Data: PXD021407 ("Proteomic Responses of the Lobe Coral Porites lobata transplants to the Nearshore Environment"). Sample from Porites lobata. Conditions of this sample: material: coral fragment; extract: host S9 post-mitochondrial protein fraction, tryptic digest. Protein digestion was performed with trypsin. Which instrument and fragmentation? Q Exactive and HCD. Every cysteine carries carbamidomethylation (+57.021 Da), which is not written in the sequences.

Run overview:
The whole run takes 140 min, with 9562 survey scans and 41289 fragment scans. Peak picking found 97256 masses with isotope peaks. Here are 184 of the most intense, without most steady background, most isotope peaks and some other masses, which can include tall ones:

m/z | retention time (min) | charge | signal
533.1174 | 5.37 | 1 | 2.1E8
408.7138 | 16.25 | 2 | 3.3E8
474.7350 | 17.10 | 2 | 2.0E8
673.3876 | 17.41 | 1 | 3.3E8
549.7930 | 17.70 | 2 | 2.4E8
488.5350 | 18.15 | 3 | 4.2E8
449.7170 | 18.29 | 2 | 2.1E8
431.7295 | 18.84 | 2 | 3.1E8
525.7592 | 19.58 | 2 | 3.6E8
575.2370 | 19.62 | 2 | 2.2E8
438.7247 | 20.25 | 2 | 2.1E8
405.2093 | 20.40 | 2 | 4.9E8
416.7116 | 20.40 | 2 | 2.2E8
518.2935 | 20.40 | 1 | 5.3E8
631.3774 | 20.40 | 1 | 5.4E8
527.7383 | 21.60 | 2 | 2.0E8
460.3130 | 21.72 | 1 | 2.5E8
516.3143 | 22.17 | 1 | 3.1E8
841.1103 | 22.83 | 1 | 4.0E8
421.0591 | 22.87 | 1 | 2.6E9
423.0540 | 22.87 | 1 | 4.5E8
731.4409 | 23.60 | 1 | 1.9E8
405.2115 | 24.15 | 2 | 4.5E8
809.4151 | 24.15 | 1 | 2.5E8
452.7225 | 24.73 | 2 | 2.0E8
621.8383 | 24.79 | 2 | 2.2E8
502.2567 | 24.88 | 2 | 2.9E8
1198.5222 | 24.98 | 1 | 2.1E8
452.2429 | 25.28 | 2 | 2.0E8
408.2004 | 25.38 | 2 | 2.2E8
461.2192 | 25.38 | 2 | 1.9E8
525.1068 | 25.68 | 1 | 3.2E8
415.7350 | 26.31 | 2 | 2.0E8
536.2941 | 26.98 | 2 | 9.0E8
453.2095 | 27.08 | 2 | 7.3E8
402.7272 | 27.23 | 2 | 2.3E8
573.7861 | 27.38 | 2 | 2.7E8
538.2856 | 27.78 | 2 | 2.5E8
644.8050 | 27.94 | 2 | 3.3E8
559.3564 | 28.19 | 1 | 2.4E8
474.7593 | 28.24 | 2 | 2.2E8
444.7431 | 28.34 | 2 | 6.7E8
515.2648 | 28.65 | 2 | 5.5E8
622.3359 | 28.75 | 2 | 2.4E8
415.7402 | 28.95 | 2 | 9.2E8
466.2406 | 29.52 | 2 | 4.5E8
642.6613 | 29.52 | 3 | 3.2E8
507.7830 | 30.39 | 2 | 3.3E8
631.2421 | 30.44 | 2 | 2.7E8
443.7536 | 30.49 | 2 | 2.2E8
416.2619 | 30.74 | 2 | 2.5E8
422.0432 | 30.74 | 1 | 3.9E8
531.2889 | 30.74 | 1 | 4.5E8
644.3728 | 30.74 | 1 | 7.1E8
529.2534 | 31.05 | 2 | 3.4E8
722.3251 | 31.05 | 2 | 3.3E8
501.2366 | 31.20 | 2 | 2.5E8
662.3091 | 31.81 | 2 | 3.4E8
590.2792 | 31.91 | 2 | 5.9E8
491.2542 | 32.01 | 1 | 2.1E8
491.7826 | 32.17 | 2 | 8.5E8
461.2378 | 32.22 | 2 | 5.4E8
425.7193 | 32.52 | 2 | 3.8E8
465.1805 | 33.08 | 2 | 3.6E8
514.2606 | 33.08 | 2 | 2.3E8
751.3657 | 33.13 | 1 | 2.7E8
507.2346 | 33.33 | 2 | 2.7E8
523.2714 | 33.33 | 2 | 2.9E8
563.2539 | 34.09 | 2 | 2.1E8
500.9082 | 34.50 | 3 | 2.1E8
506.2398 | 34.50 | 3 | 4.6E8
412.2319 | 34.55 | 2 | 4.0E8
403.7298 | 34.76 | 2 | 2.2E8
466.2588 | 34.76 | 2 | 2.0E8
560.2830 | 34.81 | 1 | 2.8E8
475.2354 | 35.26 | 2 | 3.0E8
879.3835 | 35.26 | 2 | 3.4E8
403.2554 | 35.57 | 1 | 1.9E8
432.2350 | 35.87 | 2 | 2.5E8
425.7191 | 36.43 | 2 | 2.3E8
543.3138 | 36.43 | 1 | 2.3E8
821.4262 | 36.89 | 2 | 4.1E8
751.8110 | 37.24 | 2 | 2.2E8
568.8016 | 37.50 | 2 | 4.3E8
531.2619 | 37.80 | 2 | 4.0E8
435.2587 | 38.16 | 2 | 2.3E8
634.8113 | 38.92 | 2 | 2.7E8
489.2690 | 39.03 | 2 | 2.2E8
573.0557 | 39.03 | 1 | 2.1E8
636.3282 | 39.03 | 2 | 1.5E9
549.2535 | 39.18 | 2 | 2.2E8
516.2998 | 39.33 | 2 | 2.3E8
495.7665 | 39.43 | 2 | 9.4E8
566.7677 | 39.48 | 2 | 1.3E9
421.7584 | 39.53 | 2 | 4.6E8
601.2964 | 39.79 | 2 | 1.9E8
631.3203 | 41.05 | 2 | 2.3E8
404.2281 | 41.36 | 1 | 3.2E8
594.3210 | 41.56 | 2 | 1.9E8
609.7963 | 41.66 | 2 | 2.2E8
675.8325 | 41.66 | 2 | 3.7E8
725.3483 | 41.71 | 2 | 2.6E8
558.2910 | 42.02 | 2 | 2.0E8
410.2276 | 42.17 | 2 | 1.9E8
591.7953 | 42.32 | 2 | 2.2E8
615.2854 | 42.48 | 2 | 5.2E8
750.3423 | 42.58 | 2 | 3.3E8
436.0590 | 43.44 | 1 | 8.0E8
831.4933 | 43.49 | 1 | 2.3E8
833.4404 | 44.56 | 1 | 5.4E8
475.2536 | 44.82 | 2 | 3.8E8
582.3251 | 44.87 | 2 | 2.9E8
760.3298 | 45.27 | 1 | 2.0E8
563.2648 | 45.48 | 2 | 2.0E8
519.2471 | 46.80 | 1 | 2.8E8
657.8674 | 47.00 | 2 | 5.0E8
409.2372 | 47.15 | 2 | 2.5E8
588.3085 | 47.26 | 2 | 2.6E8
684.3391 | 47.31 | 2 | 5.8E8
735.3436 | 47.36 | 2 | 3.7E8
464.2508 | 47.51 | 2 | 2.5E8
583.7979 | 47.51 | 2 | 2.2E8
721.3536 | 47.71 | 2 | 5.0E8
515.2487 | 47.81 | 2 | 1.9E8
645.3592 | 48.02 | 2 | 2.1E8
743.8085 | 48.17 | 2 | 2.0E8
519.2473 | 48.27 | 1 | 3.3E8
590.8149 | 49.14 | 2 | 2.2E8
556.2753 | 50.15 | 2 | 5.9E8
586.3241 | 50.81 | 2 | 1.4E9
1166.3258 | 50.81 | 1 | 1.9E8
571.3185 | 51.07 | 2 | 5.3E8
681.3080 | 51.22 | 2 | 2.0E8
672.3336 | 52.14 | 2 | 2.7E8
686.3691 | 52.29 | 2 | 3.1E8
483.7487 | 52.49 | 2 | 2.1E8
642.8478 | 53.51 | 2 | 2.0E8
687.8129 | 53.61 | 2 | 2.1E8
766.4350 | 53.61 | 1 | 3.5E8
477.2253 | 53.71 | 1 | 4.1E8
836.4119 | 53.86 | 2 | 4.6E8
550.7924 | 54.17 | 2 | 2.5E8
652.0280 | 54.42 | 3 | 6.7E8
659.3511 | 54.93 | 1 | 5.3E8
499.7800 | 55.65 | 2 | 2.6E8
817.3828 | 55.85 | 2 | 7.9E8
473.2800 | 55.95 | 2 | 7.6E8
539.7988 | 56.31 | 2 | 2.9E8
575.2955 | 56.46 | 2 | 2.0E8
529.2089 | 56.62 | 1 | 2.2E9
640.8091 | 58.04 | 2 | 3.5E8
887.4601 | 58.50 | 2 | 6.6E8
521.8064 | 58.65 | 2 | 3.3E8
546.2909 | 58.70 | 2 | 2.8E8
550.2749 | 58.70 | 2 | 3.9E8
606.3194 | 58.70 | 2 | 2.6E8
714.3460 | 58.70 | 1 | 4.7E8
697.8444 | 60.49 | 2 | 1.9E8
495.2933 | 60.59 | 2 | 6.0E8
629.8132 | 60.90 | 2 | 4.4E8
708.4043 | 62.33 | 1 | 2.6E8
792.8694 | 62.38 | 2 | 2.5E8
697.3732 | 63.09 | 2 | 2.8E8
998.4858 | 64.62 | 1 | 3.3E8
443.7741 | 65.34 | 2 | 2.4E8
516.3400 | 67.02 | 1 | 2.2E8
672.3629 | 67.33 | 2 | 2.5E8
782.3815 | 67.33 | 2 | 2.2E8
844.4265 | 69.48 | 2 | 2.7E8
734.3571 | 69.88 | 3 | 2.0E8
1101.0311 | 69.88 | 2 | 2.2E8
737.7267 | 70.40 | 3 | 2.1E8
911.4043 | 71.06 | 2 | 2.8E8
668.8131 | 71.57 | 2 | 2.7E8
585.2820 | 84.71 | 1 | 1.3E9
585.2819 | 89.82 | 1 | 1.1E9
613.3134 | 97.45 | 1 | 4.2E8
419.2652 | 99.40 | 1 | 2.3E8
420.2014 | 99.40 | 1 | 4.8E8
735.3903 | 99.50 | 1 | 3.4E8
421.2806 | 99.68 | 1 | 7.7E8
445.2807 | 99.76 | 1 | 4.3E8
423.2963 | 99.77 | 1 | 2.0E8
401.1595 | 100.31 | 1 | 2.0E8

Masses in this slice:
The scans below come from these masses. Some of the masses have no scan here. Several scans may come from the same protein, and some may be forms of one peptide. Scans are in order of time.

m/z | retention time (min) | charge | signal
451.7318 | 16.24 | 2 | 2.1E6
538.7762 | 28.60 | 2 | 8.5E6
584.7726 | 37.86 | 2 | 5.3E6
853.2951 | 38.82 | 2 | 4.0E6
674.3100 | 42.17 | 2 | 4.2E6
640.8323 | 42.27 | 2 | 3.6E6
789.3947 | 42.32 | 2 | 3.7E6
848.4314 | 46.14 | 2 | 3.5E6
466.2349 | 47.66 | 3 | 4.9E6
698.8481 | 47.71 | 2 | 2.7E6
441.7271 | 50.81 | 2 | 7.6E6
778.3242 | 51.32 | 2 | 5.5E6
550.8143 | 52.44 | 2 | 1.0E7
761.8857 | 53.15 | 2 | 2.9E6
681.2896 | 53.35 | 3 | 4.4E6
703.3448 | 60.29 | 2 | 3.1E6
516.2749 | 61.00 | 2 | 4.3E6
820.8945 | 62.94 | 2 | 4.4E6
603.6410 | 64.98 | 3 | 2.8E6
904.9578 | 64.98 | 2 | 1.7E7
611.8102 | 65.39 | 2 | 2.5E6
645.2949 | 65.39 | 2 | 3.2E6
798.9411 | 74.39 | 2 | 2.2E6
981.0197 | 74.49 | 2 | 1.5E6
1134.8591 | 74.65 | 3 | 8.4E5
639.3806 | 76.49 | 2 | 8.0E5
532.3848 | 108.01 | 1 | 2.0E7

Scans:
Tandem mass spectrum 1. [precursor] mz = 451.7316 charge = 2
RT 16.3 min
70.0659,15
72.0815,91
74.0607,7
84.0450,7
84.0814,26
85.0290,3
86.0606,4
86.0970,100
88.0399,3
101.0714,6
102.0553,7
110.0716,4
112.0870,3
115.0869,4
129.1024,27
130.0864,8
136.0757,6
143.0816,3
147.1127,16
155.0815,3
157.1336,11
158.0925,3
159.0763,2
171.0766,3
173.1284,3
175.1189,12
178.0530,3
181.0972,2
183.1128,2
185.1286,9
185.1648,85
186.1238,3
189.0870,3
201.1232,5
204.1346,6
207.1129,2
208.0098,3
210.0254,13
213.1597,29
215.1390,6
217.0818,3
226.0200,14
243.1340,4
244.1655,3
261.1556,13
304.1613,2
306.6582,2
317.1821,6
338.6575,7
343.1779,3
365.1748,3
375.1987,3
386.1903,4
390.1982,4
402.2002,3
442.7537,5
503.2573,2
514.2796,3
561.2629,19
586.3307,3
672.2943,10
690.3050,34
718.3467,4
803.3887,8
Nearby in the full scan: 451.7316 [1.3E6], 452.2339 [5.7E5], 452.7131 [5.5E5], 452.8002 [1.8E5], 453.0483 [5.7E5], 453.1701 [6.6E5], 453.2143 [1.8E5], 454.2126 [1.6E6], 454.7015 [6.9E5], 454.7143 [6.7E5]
Fragment matches: -
ID: no reliable match

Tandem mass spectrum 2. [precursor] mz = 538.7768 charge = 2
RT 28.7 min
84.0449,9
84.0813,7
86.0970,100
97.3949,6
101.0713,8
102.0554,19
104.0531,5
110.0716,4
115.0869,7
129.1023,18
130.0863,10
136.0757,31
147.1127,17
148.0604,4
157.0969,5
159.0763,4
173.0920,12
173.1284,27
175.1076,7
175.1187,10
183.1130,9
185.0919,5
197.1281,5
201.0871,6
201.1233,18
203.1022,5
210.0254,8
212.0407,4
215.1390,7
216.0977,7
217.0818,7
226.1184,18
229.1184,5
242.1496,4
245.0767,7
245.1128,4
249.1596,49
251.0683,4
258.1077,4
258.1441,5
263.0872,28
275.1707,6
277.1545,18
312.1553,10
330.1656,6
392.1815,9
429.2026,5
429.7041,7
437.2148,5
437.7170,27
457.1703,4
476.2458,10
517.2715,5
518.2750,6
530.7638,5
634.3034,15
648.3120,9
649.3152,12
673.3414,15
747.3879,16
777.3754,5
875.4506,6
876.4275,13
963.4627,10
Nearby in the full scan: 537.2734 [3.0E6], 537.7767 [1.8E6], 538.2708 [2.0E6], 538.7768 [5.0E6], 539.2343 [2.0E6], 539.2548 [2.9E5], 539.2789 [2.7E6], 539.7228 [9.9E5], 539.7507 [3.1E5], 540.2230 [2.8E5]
Fragment matches: 147.1127 y1, 275.1707 y2, 634.3034 y5, 747.3879 y6, 876.4275 y7, 963.4627 y8, 201.1233 b2, 330.1656 b3, 673.3414 b6, 129.1023 y1-H2O, 130.0863 y1-NH3, 258.1441 y2-NH3, 183.1130 b2-H2O, 312.1553 b3-H2O, 173.1284 a2, 84.0449 E-H2O immonium, 84.0813 K-NH3 immonium, 86.0970 L/I immonium, 101.0713 Q immonium, 102.0554 E immonium
ID: LSELTEEQK
Conf.: secure
From: Alpha-endosulfine (PLOB_00005677, A0ABN8QEH8)

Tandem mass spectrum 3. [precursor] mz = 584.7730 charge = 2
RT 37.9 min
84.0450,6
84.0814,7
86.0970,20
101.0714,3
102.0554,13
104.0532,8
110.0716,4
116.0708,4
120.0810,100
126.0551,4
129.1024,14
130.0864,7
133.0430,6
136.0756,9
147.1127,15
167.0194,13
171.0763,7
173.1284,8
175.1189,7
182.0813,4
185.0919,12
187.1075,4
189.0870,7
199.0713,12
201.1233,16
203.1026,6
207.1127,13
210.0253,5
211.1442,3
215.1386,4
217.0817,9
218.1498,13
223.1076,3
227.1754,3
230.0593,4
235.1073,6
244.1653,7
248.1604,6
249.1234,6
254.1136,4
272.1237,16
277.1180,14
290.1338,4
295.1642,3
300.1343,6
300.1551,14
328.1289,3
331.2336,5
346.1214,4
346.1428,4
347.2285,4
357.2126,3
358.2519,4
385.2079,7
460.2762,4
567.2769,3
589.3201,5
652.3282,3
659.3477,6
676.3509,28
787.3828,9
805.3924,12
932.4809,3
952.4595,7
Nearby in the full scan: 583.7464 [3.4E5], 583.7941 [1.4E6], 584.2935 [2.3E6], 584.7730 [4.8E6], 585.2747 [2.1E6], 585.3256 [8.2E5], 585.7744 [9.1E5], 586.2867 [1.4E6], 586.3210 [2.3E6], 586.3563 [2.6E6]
Fragment matches: 147.1127 y1, 218.1498 y2, 331.2336 y3, 460.2762 y4, 589.3201 y5, 295.1642 y5²⁺, 676.3509 y6, 805.3924 y7, 952.4595 y8, 217.0817 b2, 129.1024 y1-H2O, 130.0864 y1-NH3, 201.1233 y2-NH3, 787.3828 y7-H2O, 199.0713 b2-H2O, 346.1428 b3-H2O, 102.0554 a1, 189.0870 a2, 207.1127 int. SF-CO, 235.1073 int. SF, 249.1234 int. FE-CO, 277.1180 int. FE, 346.1214 int. ESE, 84.0450 E-H2O immonium, 84.0814 K-NH3 immonium, 86.0970 L/I immonium, 120.0810 F immonium
ID: ESFESEEIAK
Conf.: secure
From: Spermatogenesis-associated protein 20-like TRX domain-containing protein (PLOB_00010203, A0ABN8QT33)

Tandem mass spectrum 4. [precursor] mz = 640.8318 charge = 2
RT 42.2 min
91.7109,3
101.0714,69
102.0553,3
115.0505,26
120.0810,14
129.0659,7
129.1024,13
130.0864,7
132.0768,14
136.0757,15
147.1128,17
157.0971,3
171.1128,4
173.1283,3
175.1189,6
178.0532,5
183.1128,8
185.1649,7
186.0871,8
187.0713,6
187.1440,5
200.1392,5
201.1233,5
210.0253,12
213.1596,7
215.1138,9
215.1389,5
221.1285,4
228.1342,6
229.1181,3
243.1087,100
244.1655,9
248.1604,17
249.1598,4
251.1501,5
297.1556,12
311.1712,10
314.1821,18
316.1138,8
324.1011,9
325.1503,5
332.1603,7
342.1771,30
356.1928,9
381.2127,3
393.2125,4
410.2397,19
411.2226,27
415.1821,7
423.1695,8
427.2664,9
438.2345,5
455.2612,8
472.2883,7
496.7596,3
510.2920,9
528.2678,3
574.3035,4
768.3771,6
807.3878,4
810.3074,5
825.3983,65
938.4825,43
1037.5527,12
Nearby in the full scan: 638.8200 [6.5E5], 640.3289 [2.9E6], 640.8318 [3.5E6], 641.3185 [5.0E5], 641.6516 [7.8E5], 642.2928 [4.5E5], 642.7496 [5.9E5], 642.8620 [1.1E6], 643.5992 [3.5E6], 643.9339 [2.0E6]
Fragment matches: 147.1128 y1, 248.1604 y2, 411.2226 y3, 510.2920 y4, 768.3771 y6, 825.3983 y7, 938.4825 y8, 1037.5527 y9, 115.0505 b2, 243.1087 b3, 342.1771 b4, 455.2612 b5, 129.1024 y1-H2O, 130.0864 y1-NH3, 393.2125 y3-H2O, 807.3878 y7-H2O, 574.3035 y10-H2O²⁺, 325.1503 b4-NH3, 438.2345 b5-NH3, 215.1138 a3, 314.1821 a4, 427.2664 a5, 171.1128 int. LG, 185.1649 int. VL-CO, 186.0871 int. GQ, 187.0713 int. GE, 200.1392 int. QV-CO, 201.1233 int. EV-CO, 213.1596 int. VL, 228.1342 int. QV, 229.1181 int. EV, 316.1138 int. GEE, 415.1821 int. GEEV, 101.0714 Q immonium, 102.0553 E immonium, 136.0757 Y immonium
ID: GGQVLGEEVYTK picked at isotope +1
Conf.: secure
From: Spermatogenesis-associated protein 20-like TRX domain-containing protein (PLOB_00010203, A0ABN8QT33)

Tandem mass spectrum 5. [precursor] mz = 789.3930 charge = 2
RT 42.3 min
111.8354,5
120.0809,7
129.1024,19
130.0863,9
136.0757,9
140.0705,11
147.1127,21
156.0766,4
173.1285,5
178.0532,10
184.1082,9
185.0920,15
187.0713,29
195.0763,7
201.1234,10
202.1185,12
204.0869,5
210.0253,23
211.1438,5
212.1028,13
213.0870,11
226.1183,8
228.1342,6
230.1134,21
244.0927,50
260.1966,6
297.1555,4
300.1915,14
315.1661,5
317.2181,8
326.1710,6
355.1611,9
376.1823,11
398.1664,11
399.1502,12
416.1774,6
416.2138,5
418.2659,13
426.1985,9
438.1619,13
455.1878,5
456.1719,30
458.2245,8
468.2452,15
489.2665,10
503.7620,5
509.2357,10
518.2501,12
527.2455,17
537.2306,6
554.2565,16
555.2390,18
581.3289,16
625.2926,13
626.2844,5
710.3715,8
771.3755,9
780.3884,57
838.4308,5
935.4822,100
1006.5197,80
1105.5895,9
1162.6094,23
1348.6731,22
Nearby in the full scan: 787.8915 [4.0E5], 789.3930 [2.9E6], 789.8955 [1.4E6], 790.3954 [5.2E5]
Fragment matches: 147.1127 y1, 260.1966 y2, 317.2181 y3, 418.2659 y4, 581.3289 y5, 710.3715 y6, 838.4308 y7, 935.4822 y8, 468.2452 y8²⁺, 1006.5197 y9, 503.7620 y9²⁺, 1105.5895 y10, 1162.6094 y11, 1348.6731 y13, 230.1134 b2, 416.1774 b4, 129.1024 y1-H2O, 130.0863 y1-NH3, 300.1915 y3-NH3, 212.1028 b2-H2O, 213.0870 b2-NH3, 398.1664 b4-H2O, 399.1502 b4-NH3, 455.1878 b5-H2O, 456.1719 b5-NH3, 554.2565 b6-H2O, 555.2390 b6-NH3, 625.2926 b7-H2O, 202.1185 a2, 780.3884 prec-H2O²⁺, 187.0713 int. GE, 226.1183 int. PQ, 228.1342 int. GVA, 244.0927 int. GEG, 297.1555 int. APQ, 355.1611 int. PQE, 426.1985 int. APQE, 136.0757 Y immonium
ID: QTGEGVAPQEYTGIK
Conf.: secure
From: leucine--tRNA ligase (PLOB_00023463, A0ABN8NPG3)

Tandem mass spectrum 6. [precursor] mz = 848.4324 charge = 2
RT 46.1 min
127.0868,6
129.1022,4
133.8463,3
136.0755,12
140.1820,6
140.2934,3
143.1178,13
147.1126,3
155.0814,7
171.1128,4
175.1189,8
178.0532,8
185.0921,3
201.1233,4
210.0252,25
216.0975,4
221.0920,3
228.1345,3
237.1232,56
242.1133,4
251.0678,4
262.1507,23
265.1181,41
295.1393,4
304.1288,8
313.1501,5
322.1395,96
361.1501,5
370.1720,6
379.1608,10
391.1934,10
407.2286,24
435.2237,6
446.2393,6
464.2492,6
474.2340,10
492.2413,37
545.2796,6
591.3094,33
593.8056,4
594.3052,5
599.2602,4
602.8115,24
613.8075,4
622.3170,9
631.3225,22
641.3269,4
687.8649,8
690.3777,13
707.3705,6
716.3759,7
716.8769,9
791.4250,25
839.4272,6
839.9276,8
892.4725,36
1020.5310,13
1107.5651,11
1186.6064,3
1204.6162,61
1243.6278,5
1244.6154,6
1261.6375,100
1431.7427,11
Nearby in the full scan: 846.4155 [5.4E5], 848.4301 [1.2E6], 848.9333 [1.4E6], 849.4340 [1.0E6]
Fragment matches: 175.1189 y1, 262.1507 y2, 391.1934 y3, 591.3094 y5, 690.3777 y6, 791.4250 y7, 892.4725 y8, 1020.5310 y9, 1107.5651 y10, 602.8115 y11²⁺, 1261.6375 y12, 631.3225 y12²⁺, 687.8649 y13²⁺, 1431.7427 y14, 716.3759 y14²⁺, 265.1181 b2, 322.1395 b3, 435.2237 b4, 492.2413 b5, 1204.6162 b12, 545.2796 y10-H2O²⁺, 593.8056 y11-H2O²⁺, 1243.6278 y12-H2O, 1244.6154 y12-NH3, 622.3170 y12-H2O²⁺, 707.3705 y14-H2O²⁺, 304.1288 b3-H2O, 474.2340 b5-H2O, 1186.6064 b12-H2O, 237.1232 a2, 407.2286 a4, 464.2492 a5, 839.4272 prec-H2O²⁺, 127.0868 int. GP-CO, 143.1178 int. GI-CO, 155.0814 int. GP, 171.1128 int. GI, 185.0921 int. PS, 201.1233 int. TV, 216.0975 int. SQ, 221.0920 int. YG, 228.1345 int. GIG, 242.1133 int. GPS, 295.1393 int. PSQ-H2O, 313.1501 int. PSQ, 370.1720 int. GPSQ, 136.0755 Y immonium, 594.3052 y11-H2O²⁺ isotope, 716.8769 y14²⁺ isotope, 839.9276 prec-H2O²⁺ isotope
ID: TYGIGPSQTTVVTESR
Conf.: secure
From: Copper transport protein (PLOB_00048003, A0ABN8N623)

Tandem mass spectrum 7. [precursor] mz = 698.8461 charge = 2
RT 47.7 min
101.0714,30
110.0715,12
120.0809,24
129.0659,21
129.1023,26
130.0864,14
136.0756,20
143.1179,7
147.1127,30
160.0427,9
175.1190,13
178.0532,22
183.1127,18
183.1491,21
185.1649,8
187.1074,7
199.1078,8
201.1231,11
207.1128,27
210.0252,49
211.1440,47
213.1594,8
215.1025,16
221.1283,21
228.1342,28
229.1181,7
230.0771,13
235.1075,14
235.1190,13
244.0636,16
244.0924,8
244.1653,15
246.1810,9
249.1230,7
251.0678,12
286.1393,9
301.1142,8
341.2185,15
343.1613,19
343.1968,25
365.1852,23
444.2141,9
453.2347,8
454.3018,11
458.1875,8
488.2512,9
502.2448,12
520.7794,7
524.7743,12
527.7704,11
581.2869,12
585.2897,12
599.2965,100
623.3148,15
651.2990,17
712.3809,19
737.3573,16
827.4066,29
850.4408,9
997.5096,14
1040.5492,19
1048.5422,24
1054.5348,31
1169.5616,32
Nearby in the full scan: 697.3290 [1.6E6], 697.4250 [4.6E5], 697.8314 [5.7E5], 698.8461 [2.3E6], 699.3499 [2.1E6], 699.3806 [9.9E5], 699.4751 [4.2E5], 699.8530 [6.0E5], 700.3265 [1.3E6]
Fragment matches: 147.1127 y1, 365.1852 y3, 502.2448 y4, 599.2965 y5, 712.3809 y6, 827.4066 y7, 997.5096 y9, 1054.5348 y10, 527.7704 y10²⁺, 1169.5616 y11, 585.2897 y11²⁺, 129.0659 b2, 228.1342 b3, 343.1613 b4, 129.1023 y1-H2O, 130.0864 y1-NH3, 581.2869 y5-H2O, 101.0714 a2, 230.0771 int. DGG, 286.1393 int. AVD, 110.0715 H immonium
ID: GAVDGGLDIPHSMK
Conf.: secure
From: Large ribosomal subunit protein uL18 C-terminal eukaryotes domain-containing protein (PLOB_00010747, A0ABN8QXR0)

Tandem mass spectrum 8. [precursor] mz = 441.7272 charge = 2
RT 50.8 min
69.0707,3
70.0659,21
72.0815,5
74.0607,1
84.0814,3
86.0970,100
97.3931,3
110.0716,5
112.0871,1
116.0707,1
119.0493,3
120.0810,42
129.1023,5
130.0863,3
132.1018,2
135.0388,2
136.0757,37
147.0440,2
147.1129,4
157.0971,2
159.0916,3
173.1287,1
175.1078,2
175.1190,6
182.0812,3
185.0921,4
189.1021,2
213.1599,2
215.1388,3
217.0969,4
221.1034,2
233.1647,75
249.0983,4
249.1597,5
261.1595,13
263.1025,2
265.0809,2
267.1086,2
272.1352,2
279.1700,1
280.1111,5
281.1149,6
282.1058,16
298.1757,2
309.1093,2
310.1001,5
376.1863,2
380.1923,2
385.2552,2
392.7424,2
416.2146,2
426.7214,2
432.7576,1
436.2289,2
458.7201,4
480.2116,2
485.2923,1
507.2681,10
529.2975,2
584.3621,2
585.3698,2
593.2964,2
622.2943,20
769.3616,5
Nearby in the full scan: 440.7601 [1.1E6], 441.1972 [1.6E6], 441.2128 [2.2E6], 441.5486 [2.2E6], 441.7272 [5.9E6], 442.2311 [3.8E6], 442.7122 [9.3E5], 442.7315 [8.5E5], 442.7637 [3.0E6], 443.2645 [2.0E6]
Fragment matches: 175.1190 y1, 436.2289 y3, 507.2681 y4, 622.2943 y5, 769.3616 y6, 261.1595 b2, 376.1863 b3, 272.1352 y2-NH3, 233.1647 a2, 263.1025 int. FD, 86.0970 L/I immonium, 112.0871 R-NH3 immonium, 120.0810 F immonium
ID: IFDAFNR
Conf.: probable
From: N-acetylneuraminate lyase (PLOB_00006077, A0ABN8QKZ7)

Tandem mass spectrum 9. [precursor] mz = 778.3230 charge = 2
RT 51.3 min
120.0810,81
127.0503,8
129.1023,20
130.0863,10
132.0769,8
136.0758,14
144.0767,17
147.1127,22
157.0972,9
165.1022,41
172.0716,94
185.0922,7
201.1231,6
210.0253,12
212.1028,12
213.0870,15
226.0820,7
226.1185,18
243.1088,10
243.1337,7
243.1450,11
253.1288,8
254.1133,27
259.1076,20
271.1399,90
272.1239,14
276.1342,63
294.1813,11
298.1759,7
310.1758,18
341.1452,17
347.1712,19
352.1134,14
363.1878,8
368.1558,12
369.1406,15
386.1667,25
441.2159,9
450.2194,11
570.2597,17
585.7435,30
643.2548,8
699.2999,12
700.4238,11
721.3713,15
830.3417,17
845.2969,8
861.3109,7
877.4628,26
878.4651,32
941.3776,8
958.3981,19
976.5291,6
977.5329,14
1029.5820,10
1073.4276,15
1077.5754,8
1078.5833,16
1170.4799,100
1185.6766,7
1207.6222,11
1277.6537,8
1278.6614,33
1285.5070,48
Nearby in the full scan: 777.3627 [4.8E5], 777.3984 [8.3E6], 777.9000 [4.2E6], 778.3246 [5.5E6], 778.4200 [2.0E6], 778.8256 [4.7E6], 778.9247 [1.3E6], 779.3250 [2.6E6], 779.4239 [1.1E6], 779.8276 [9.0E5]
Fragment matches: 147.1127 y1, 310.1758 y2, 441.2159 y3, 570.2597 y4, 699.2999 y5, 830.3417 y6, 958.3981 y7, 1073.4276 y8, 1170.4799 y9, 585.7435 y9²⁺, 1285.5070 y10, 643.2548 y10²⁺, 172.0716 b2, 271.1399 b3, 386.1667 b4, 129.1023 y1-H2O, 130.0863 y1-NH3, 941.3776 y7-NH3, 253.1288 b3-H2O, 254.1133 b3-NH3, 368.1558 b4-H2O, 369.1406 b4-NH3, 144.0767 a2, 243.1450 a3, 157.0972 int. GV, 185.0922 int. DP-CO, 213.0870 int. DP, 272.1239 int. GVD, 341.1452 int. PDQ, 136.0758 Y immonium
ID: NGVDPDQMEEMYK
Conf.: secure
From: Large ribosomal subunit protein uL18 C-terminal eukaryotes domain-containing protein (PLOB_00010747, A0ABN8QXR0)
Likely interfering peptide: FQAETVGVSALSSEK, charge 2, m/z 776.90; its peaks: 276.1342 b2, 347.1712 b3, 363.1878 y3, 450.2194 y4, 721.3713 y7, 877.4628 y9, 976.5291 y10, 1077.5754 y11, 1277.6537 y13

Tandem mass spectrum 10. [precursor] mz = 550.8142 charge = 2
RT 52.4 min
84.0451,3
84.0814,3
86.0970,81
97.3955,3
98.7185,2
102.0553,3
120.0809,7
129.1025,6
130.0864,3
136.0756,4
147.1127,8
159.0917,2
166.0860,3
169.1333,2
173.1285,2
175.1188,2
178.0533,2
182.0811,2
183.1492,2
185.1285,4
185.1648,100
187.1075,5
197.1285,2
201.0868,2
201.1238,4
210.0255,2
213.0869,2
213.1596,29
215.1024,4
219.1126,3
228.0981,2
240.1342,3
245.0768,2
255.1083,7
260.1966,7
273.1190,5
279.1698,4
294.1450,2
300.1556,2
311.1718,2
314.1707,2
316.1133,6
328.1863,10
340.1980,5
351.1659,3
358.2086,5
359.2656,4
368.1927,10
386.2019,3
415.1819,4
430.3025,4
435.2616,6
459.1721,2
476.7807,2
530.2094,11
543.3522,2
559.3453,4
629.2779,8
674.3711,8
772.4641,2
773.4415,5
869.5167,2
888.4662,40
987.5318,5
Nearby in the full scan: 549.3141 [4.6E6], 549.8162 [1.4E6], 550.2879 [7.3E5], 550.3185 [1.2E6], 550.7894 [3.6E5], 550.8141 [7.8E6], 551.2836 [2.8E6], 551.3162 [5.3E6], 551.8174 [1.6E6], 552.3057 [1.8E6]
Fragment matches: 147.1127 y1, 260.1966 y2, 359.2656 y3, 430.3025 y4, 559.3453 y5, 674.3711 y6, 773.4415 y7, 888.4662 y8, 987.5318 y9, 213.1596 b2, 328.1863 b3, 129.1025 y1-H2O, 130.0864 y1-NH3, 185.1648 a2, 187.1075 int. VD-CO, 201.0868 int. EA, 215.1024 int. VD, 245.0768 int. DE, 300.1556 int. EAV, 314.1707 int. VDV, 316.1133 int. DEA, 415.1819 int. VDEA, 459.1721 int. DVDE, 84.0451 E-H2O immonium, 84.0814 K-NH3 immonium, 86.0970 L/I immonium, 102.0553 E immonium
ID: LVDVDEAVLK
Conf.: secure
From: Spermatogenesis-associated protein 20-like TRX domain-containing protein (PLOB_00010203, A0ABN8QT33)

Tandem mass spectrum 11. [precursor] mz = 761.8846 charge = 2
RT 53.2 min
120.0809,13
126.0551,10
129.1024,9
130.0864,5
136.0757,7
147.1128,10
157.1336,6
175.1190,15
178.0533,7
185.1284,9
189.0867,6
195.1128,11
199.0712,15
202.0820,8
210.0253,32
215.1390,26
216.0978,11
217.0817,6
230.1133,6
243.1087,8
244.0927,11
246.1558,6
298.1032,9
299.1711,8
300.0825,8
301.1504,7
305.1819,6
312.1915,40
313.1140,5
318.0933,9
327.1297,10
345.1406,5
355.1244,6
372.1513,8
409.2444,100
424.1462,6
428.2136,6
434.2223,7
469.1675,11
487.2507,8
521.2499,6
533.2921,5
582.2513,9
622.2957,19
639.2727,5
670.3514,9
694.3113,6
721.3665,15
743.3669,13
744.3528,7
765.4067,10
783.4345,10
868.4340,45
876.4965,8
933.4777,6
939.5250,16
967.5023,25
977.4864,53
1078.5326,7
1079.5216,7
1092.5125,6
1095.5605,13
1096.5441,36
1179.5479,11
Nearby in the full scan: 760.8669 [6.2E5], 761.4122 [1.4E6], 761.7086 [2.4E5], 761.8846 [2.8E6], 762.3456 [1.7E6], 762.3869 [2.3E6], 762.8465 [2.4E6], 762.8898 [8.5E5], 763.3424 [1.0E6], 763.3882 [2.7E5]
Fragment matches: 175.1190 y1, 434.2223 y4, 521.2499 y5, 622.2957 y6, 721.3665 y7, 868.4340 y8, 967.5023 y9, 1095.5605 y10, 185.1284 b2, 299.1711 b3, 428.2136 b4, 1078.5326 y10-NH3, 157.1336 a2, 216.0978 int. SAG, 372.1513 int. NEQ, 120.0809 F immonium
ID: LANEQVFVTSAGMR
Conf.: secure
From: VWFA domain-containing protein (PLOB_00010850, A0ABN8QUE7)
Likely interfering peptide: DTQSDPDFCIVAR, charge 2, m/z 762.35; its peaks: 217.0817 b2, 246.1558 y2, 345.1406 b3, 765.4067 y6, 977.4864 y8, 1092.5125 y9, 1179.5479 y10

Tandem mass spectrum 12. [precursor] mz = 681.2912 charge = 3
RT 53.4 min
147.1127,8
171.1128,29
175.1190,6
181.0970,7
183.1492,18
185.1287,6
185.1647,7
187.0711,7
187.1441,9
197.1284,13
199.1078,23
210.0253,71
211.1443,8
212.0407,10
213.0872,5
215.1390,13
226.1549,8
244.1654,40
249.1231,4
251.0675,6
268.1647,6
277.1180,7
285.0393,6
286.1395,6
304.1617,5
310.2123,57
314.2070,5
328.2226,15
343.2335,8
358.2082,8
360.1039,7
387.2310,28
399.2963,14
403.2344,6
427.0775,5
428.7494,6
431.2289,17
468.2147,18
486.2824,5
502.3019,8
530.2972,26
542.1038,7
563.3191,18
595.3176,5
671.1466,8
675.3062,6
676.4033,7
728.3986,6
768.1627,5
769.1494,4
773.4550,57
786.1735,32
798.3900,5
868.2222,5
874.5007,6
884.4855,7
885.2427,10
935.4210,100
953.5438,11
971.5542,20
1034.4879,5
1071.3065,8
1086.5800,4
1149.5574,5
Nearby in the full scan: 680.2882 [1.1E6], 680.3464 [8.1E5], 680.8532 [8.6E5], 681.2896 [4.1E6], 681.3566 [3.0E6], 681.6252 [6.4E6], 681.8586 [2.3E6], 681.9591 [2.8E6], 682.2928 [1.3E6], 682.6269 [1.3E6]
Fragment matches: -
ID: no confident match

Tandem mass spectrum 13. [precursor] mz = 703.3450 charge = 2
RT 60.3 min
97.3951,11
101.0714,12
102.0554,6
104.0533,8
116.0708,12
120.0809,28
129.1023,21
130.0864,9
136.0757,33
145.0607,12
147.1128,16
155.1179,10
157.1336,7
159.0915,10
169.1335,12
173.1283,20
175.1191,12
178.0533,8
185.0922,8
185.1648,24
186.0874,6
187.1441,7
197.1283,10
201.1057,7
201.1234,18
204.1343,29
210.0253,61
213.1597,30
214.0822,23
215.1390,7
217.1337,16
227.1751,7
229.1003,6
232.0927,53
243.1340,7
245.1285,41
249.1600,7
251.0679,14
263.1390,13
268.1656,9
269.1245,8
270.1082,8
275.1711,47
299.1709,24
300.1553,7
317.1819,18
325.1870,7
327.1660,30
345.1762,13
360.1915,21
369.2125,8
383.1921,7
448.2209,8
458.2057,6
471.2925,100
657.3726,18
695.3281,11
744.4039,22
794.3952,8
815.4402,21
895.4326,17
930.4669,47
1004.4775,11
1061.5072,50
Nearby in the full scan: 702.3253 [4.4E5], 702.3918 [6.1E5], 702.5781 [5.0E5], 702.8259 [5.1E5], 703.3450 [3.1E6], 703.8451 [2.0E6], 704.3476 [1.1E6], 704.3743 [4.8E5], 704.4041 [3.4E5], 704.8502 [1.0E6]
Fragment matches: 147.1128 y1, 204.1343 y2, 275.1711 y3, 471.2925 y5, 657.3726 y6, 744.4039 y7, 815.4402 y8, 930.4669 y9, 1061.5072 y10, 145.0607 b2, 232.0927 b3, 345.1762 b4, 129.1023 y1-H2O, 130.0864 y1-NH3, 214.0822 b3-H2O, 327.1660 b4-H2O, 458.2057 b5-H2O, 317.1819 a4, 169.1335 int. PV-CO, 173.1283 int. SI-CO, 197.1283 int. PV, 201.1234 int. SI, 268.1656 int. PVA, 325.1870 int. PVAG, 104.0533 M immonium, 159.0915 W immonium
ID: SGSIMDASWPVAGK
Conf.: secure
From: leucine--tRNA ligase (PLOB_00023463, A0ABN8NPG3)

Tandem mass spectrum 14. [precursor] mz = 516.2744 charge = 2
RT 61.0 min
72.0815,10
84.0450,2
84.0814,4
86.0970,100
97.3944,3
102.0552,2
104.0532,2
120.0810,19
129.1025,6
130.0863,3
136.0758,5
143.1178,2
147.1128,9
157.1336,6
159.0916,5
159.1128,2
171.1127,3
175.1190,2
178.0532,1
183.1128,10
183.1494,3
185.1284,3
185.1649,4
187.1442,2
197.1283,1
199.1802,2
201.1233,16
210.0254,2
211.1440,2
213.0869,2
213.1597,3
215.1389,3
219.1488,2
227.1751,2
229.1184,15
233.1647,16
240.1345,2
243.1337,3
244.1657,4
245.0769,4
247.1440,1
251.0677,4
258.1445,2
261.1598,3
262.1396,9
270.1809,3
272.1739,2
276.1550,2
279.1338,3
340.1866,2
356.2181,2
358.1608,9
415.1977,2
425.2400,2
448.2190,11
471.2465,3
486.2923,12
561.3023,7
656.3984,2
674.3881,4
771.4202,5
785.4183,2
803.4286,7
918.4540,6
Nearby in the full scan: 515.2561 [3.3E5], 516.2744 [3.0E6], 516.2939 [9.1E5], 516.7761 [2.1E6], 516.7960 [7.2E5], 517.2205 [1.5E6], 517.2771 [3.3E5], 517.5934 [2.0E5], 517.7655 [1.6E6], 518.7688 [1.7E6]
Fragment matches: 147.1128 y1, 262.1396 y2, 448.2190 y3, 561.3023 y4, 674.3881 y5, 803.4286 y6, 918.4540 y7, 229.1184 b2, 358.1608 b3, 471.2465 b4, 129.1025 y1-H2O, 130.0863 y1-NH3, 785.4183 y6-H2O, 201.1233 a2, 199.1802 int. LL-CO, 215.1389 int. EL-CO, 227.1751 int. LL, 243.1337 int. EL, 245.0769 int. DE, 356.2181 int. ELL, 415.1977 int. LWD, 84.0450 E-H2O immonium, 84.0814 K-NH3 immonium, 86.0970 L/I immonium, 102.0552 E immonium, 159.0916 W immonium
ID: LDELLWDK
Conf.: secure
From: Spermatogenesis-associated protein 20-like TRX domain-containing protein (PLOB_00010203, A0ABN8QT33)

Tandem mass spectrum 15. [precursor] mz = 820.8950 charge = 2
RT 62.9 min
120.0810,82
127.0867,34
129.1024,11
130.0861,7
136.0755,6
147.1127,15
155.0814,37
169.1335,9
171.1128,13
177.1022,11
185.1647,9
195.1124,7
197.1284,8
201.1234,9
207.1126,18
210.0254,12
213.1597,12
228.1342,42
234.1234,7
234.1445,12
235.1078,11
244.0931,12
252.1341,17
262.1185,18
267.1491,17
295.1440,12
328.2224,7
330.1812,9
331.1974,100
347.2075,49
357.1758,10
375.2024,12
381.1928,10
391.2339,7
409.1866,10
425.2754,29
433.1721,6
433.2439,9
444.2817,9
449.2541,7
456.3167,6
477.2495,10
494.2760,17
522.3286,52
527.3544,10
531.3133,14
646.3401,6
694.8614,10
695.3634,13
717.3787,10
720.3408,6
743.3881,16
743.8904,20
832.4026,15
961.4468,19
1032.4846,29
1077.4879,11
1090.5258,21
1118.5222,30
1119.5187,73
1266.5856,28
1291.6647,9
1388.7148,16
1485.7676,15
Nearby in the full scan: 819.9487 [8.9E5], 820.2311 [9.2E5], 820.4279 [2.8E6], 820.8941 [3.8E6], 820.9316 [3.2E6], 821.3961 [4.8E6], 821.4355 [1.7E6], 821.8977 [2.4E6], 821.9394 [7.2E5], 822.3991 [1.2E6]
Fragment matches: 147.1127 y1, 234.1445 y2, 331.1974 y3, 444.2817 y4, 531.3133 y5, 646.3401 y6, 717.3787 y7, 832.4026 y8, 961.4468 y9, 1032.4846 y10, 1119.5187 y11, 1266.5856 y12, 171.1128 b2, 228.1342 b3, 375.2024 b4, 129.1024 y1-H2O, 130.0861 y1-NH3, 347.2075 a4, 201.1234 int. SL, 207.1126 int. FS-CO, 235.1078 int. FS, 262.1185 int. GGF, 267.1491 int. FF-CO, 295.1440 int. FF, 409.1866 int. GGFF, 120.0810 F immonium
ID: LGGFFSAEDADSLPSK
Conf.: secure
From: Spermatogenesis-associated protein 20-like TRX domain-containing protein (PLOB_00010203, A0ABN8QT33)

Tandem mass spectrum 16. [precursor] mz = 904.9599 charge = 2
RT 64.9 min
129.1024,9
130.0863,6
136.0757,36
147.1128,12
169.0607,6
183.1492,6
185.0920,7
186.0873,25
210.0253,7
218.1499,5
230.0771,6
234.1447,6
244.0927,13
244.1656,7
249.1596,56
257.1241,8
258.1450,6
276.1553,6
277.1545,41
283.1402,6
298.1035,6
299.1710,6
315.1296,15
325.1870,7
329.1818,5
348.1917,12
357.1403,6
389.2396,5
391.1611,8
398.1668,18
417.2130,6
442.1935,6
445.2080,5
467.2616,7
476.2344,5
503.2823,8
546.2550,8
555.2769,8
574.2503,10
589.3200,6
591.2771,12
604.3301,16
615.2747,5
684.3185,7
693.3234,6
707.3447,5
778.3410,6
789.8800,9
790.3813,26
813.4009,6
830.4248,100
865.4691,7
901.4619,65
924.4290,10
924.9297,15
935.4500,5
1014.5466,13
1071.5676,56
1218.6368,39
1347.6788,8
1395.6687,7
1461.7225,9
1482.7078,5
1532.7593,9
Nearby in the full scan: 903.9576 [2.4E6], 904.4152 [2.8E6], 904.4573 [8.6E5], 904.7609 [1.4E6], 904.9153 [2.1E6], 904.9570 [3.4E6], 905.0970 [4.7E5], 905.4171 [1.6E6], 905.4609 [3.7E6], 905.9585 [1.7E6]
Fragment matches: 147.1128 y1, 276.1553 y2, 389.2396 y3, 503.2823 y4, 604.3301 y5, 830.4248 y7, 901.4619 y8, 1014.5466 y9, 1071.5676 y10, 1218.6368 y11, 1347.6788 y12, 1461.7225 y13, 1532.7593 y14, 277.1545 b2, 348.1917 b3, 591.2771 b5, 129.1024 y1-H2O, 130.0863 y1-NH3, 258.1450 y2-H2O, 813.4009 y7-NH3, 445.2080 b4-NH3, 574.2503 b5-NH3, 778.3410 b7-NH3, 249.1596 a2, 186.0873 int. AN, 244.0927 int. NE, 299.1710 int. LAN, 315.1296 int. ANE, 329.1818 int. TNL, 391.1611 int. NEF, 442.1935 int. PETN, 555.2769 int. PETNL, 684.3185 int. PETNLE, 136.0757 Y immonium
ID: YLANEFGLAPETNLEK
Conf.: secure
From: Glutathione S-transferase (PLOB_00030718, A0ABN8S1I2)

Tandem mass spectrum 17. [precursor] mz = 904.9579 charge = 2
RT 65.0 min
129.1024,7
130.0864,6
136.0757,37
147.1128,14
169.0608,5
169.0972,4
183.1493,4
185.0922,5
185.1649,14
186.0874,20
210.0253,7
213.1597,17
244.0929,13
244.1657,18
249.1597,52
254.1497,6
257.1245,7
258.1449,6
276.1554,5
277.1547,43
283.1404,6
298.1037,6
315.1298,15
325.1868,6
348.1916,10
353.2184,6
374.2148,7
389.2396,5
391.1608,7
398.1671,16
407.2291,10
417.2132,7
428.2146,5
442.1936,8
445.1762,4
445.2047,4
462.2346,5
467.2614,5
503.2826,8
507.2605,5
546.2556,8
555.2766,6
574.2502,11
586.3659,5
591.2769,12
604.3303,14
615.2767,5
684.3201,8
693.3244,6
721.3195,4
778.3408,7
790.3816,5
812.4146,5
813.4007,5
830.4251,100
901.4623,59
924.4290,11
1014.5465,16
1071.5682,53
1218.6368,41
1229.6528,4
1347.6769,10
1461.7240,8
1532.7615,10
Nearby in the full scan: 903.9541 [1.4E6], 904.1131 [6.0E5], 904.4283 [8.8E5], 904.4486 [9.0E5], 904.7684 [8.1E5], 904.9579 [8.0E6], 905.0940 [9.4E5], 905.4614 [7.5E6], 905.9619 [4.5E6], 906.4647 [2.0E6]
The same precursor as scan 16 and at about the same time. The peaks in common include that scan's y7, y8, y9, y10, y11, y12, y13 and y14.
Fragment matches: 147.1128 y1, 276.1554 y2, 389.2396 y3, 503.2826 y4, 604.3303 y5, 830.4251 y7, 901.4623 y8, 1014.5465 y9, 1071.5682 y10, 1218.6368 y11, 1347.6769 y12, 1461.7240 y13, 1532.7615 y14, 277.1547 b2, 348.1916 b3, 462.2346 b4, 591.2769 b5, 129.1024 y1-H2O, 130.0864 y1-NH3, 258.1449 y2-H2O, 812.4146 y7-H2O, 813.4007 y7-NH3, 445.2047 b4-NH3, 574.2502 b5-NH3, 721.3195 b6-NH3, 778.3408 b7-NH3, 249.1597 a2, 169.0972 int. AP, 186.0874 int. AN, 244.0929 int. NE, 315.1298 int. ANE, 391.1608 int. NEF, 428.2146 int. LANE, 442.1936 int. PETN, 555.2766 int. PETNL, 684.3201 int. PETNLE, 136.0757 Y immonium
ID: YLANEFGLAPETNLEK
Conf.: secure
From: Glutathione S-transferase (PLOB_00030718, A0ABN8S1I2)

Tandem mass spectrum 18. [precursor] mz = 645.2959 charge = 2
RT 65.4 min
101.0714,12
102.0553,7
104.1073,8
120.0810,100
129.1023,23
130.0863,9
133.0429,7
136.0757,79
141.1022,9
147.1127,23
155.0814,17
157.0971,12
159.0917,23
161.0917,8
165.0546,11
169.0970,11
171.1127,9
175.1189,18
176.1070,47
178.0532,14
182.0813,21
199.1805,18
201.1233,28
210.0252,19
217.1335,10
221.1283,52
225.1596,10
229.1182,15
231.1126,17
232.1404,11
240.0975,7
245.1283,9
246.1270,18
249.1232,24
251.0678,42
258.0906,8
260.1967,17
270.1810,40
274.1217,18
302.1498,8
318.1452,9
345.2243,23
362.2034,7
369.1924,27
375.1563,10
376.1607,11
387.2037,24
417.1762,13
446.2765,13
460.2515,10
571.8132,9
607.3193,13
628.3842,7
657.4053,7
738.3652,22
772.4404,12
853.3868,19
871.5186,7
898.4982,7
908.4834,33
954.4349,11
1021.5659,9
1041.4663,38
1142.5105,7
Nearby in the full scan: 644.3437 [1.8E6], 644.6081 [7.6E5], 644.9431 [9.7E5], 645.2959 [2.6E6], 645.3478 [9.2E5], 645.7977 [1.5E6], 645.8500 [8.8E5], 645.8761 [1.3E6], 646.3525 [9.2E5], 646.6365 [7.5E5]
Fragment matches: 175.1189 y1, 232.1404 y2, 345.2243 y3, 460.2515 y4, 607.3193 y5, 738.3652 y6, 853.3868 y7, 954.4349 y8, 1041.4663 y9, 1142.5105 y10, 249.1232 b2, 231.1126 b2-H2O, 318.1452 b3-H2O, 221.1283 a2, 120.0810 F immonium
ID: FTSTDMFDLGR
Conf.: secure
From: N-acetylneuraminate lyase (PLOB_00006077, A0ABN8QKZ7)

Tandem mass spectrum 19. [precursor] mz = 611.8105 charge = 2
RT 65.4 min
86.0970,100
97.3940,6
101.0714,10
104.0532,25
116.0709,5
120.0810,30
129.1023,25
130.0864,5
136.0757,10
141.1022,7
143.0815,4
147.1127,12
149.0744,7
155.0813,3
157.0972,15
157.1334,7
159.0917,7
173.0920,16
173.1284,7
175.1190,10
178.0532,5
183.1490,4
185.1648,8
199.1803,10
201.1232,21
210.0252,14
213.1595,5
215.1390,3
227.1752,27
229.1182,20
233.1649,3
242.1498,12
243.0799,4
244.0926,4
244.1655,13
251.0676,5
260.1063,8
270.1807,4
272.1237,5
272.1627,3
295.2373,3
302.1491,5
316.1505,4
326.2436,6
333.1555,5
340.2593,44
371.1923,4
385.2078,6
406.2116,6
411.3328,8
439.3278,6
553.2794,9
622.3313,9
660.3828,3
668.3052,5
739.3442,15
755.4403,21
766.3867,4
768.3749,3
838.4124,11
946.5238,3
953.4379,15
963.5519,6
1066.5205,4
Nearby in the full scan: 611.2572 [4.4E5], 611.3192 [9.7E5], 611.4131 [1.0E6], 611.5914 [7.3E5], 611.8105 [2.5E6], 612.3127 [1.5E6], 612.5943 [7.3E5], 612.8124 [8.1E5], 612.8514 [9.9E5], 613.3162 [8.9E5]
Fragment matches: 147.1127 y1, 406.2116 y3, 553.2794 y4, 668.3052 y5, 739.3442 y6, 838.4124 y7, 953.4379 y8, 1066.5205 y9, 157.0972 b2, 270.1807 b3, 385.2078 b4, 130.0864 y1-NH3, 129.1023 a2, 86.0970 L/I immonium, 120.0810 F immonium
ID: GVIDVADFCVK
Conf.: secure
From: DUF4773 domain-containing protein (PLOB_00001164, A0ABN8Q187)

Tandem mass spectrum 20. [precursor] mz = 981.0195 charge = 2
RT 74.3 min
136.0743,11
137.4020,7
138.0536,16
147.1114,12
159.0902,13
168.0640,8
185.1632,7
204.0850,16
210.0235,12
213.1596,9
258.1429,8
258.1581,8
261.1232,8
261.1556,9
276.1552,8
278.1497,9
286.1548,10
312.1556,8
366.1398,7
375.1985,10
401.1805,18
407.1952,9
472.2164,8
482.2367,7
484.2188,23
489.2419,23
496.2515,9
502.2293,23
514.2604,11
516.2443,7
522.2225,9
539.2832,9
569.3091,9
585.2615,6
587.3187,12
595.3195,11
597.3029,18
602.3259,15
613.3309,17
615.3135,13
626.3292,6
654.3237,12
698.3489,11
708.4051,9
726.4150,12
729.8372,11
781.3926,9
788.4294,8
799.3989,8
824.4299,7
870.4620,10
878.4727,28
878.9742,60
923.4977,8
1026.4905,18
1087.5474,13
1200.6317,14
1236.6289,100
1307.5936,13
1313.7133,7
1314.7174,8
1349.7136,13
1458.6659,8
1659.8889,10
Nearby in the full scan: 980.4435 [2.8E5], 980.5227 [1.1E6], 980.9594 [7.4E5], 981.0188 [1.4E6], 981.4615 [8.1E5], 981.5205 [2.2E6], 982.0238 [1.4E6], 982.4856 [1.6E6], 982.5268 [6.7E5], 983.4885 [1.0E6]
Fragment matches: -
ID: unknown
Seems to contain ions of: FGPPTFLLNNASVINNNK, charge 2, m/z 980.52; its peaks: 147.1114 y1, 261.1556 y2, 375.1985 y3, 489.2419 y4, 602.3259 y5, 788.4294 y7, 1087.5474 y10, 1200.6317 y11, 1313.7133 y12

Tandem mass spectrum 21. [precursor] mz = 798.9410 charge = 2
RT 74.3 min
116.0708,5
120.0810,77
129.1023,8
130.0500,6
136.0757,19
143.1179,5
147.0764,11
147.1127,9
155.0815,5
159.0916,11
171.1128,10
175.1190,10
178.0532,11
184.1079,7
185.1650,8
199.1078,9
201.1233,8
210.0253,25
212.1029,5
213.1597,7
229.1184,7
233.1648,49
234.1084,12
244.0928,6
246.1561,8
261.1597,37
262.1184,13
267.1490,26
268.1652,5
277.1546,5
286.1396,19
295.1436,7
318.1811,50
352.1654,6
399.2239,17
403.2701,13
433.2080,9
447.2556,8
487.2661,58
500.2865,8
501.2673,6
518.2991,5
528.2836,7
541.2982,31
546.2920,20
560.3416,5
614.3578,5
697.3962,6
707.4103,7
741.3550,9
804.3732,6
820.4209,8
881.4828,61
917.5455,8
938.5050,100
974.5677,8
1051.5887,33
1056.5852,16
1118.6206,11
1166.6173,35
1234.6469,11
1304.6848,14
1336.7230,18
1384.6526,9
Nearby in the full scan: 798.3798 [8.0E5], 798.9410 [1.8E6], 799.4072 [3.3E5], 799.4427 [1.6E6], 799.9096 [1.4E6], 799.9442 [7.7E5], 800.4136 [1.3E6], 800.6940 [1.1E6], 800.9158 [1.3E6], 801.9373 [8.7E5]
Fragment matches: 147.0764 y1, 234.1084 y2, 541.2982 y5, 697.3962 y6, 881.4828 y8, 938.5050 y9, 1051.5887 y10, 1166.6173 y11, 1336.7230 y13, 261.1597 b2, 318.1811 b3, 546.2920 b5, 1056.5852 b10, 130.0500 y1-NH3, 528.2836 b5-H2O, 233.1648 a2, 518.2991 a5, 143.1179 int. LG-CO, 155.0815 int. GP, 171.1128 int. LG, 201.1233 int. LS, 229.1184 int. LD, 268.1652 int. LGP, 286.1396 int. GLD, 399.2239 int. LGLD, 120.0810 F immonium
ID: FLGLDLGPSRPPLSQ
Conf.: secure
From: N-acetylneuraminate lyase (PLOB_00006077, A0ABN8QKZ7)

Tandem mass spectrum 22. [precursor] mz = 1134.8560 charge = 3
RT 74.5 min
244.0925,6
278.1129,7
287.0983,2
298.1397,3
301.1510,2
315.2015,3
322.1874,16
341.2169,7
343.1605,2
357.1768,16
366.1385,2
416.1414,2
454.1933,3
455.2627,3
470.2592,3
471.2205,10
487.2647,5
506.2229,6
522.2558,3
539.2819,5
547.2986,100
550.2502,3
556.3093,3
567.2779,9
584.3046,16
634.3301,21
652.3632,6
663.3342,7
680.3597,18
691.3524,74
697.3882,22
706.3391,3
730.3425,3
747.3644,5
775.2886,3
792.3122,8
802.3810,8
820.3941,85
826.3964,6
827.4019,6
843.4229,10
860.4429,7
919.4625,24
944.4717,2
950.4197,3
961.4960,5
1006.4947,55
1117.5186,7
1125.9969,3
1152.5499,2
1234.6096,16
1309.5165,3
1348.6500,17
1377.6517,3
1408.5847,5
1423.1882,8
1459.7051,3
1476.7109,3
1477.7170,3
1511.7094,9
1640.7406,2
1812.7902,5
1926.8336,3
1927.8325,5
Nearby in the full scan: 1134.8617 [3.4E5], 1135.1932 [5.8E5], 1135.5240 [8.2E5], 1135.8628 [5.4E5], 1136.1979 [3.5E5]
Fragment matches: 322.1874 y2, 547.2986 y5, 634.3301 y6, 691.3524 y7, 820.3941 y8, 919.4625 y9, 1006.4947 y10, 1234.6096 y12, 1348.6500 y13, 1511.7094 y14, 1640.7406 y15, 1812.7902 y17, 1926.8336 y18, 341.2169 b3, 455.2627 b4, 584.3046 b5, 697.3882 b6, 860.4429 b7, 961.4960 b8, 1377.6517 b12, 1476.7109 b13, 802.3810 y8-H2O, 1117.5186 y11-H2O, 567.2779 b5-NH3, 680.3597 b6-NH3, 843.4229 b7-NH3, 944.4717 b8-NH3, 1459.7051 b13-NH3, 556.3093 a5, 244.0925 int. NE, 278.1129 int. YN, 287.0983 int. NGD, 343.1605 int. EVN, 357.1768 int. LNE, 416.1414 int. NGDE, 470.2592 int. LNEI, 471.2205 int. NLNE, 506.2229 int. EYNV, 1477.7170 b13 isotope, 1927.8325 y18 isotope
ID: LNLNEIYTGTEEVNGDEYNVESVEGSPGAFR
Conf.: secure
From: Large ribosomal subunit protein uL18 C-terminal eukaryotes domain-containing protein (PLOB_00010747, A0ABN8QXR0)

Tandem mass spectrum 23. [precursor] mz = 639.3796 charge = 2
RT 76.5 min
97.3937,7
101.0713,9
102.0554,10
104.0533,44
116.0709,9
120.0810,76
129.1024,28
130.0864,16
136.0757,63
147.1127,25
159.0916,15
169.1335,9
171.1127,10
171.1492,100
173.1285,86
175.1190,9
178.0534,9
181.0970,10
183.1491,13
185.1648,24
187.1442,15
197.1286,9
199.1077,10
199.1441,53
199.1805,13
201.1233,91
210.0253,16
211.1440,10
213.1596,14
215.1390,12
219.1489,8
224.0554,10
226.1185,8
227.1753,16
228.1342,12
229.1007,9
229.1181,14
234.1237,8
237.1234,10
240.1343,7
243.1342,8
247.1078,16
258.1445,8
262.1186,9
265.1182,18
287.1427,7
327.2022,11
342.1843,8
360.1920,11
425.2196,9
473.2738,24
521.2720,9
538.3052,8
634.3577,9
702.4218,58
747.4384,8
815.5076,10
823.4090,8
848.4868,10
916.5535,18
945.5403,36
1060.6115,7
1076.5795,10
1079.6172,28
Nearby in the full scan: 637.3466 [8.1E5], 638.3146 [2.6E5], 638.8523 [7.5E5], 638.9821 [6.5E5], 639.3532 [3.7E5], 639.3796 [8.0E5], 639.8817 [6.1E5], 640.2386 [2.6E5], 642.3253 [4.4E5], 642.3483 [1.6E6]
Fragment matches: 147.1127 y1, 702.4218 y6, 815.5076 y7, 916.5535 y8, 1079.6172 y9, 199.1441 b2, 129.1024 y1-H2O, 130.0864 y1-NH3, 171.1492 a2, 342.1843 int. LPM, 104.0533 M immonium, 136.0757 Y immonium
ID: VVYTLPMLTIK
Conf.: probable
From: leucine--tRNA ligase (PLOB_00023463, A0ABN8NPG3)
Likely interfering peptide: SIMPTILSTWK, charge 2, m/z 638.85; its peaks: 201.1233 b2, 521.2720 y4, 634.3577 y5, 747.4384 y6, 848.4868 y7, 945.5403 y8, 1076.5795 y9

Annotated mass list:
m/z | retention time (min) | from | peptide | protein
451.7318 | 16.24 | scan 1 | not assigned | -
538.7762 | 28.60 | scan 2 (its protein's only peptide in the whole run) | LSELTEEQK | Alpha-endosulfine (A0ABN8QEH8) (rests on one peptide)
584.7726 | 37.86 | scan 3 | ESFESEEIAK | Spermatogenesis-associated protein 20-like TRX domain-containing protein (A0ABN8QT33)
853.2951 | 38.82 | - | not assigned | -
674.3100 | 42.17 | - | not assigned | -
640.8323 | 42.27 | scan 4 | GGQVLGEEVYTK picked at isotope +1 | Spermatogenesis-associated protein 20-like TRX domain-containing protein (A0ABN8QT33)
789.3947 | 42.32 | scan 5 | QTGEGVAPQEYTGIK | leucine--tRNA ligase (A0ABN8NPG3)
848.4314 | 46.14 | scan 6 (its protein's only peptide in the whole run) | TYGIGPSQTTVVTESR | Copper transport protein (A0ABN8N623) (rests on one peptide)
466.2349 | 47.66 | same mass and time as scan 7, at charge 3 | GAVDGGLDIPHSMK | Large ribosomal subunit protein uL18 C-terminal eukaryotes domain-containing protein (A0ABN8QXR0)
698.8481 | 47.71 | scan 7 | GAVDGGLDIPHSMK | Large ribosomal subunit protein uL18 C-terminal eukaryotes domain-containing protein (A0ABN8QXR0)
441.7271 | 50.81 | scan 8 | IFDAFNR | N-acetylneuraminate lyase (A0ABN8QKZ7)
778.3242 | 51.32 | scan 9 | NGVDPDQMEEMYK | Large ribosomal subunit protein uL18 C-terminal eukaryotes domain-containing protein (A0ABN8QXR0)
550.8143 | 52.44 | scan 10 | LVDVDEAVLK | Spermatogenesis-associated protein 20-like TRX domain-containing protein (A0ABN8QT33)
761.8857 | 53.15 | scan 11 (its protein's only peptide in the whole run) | LANEQVFVTSAGMR | VWFA domain-containing protein (A0ABN8QUE7) (rests on one peptide)
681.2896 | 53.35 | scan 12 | not assigned | -
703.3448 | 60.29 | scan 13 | SGSIMDASWPVAGK | leucine--tRNA ligase (A0ABN8NPG3)
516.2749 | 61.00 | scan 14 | LDELLWDK | Spermatogenesis-associated protein 20-like TRX domain-containing protein (A0ABN8QT33)
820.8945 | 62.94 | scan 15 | LGGFFSAEDADSLPSK | Spermatogenesis-associated protein 20-like TRX domain-containing protein (A0ABN8QT33)
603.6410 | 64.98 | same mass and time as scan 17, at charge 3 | YLANEFGLAPETNLEK | Glutathione S-transferase (A0ABN8S1I2)
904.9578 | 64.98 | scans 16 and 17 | YLANEFGLAPETNLEK | Glutathione S-transferase (A0ABN8S1I2)
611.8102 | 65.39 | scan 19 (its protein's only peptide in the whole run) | GVIDVADFCVK | DUF4773 domain-containing protein (A0ABN8Q187) (rests on one peptide)
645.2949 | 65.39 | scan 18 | FTSTDMFDLGR | N-acetylneuraminate lyase (A0ABN8QKZ7)
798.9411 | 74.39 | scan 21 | FLGLDLGPSRPPLSQ | N-acetylneuraminate lyase (A0ABN8QKZ7)
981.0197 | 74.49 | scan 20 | not assigned | -
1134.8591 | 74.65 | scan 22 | LNLNEIYTGTEEVNGDEYNVESVEGSPGAFR | Large ribosomal subunit protein uL18 C-terminal eukaryotes domain-containing protein (A0ABN8QXR0)
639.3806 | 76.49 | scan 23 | VVYTLPMLTIK | leucine--tRNA ligase (A0ABN8NPG3)
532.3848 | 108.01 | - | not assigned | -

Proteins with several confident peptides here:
- Scans 3, 4, 10, 14 and 15: 5 peptides of Spermatogenesis-associated protein 20-like TRX domain-containing protein (PLOB_00010203, A0ABN8QT33). These scans cover residues 113-122, 371-386, 467-476, 517-528 and 605-612 of its 783 residues.
- Scans 5, 13 and 23: 3 peptides of leucine--tRNA ligase (PLOB_00023463, A0ABN8NPG3). These scans cover residues 257-271, 375-385 and 881-894 of its 1180 residues.
- Scans 7, 9 and 22: 3 peptides of Large ribosomal subunit protein uL18 C-terminal eukaryotes domain-containing protein (PLOB_00010747, A0ABN8QXR0). These scans cover residues 71-101, 123-136 and 187-199 of its 262 residues.
- Scans 8, 18 and 21: 3 peptides of N-acetylneuraminate lyase (PLOB_00006077, A0ABN8QKZ7). These scans cover residues 166-176, 223-229 and 265-279 of its 301 residues.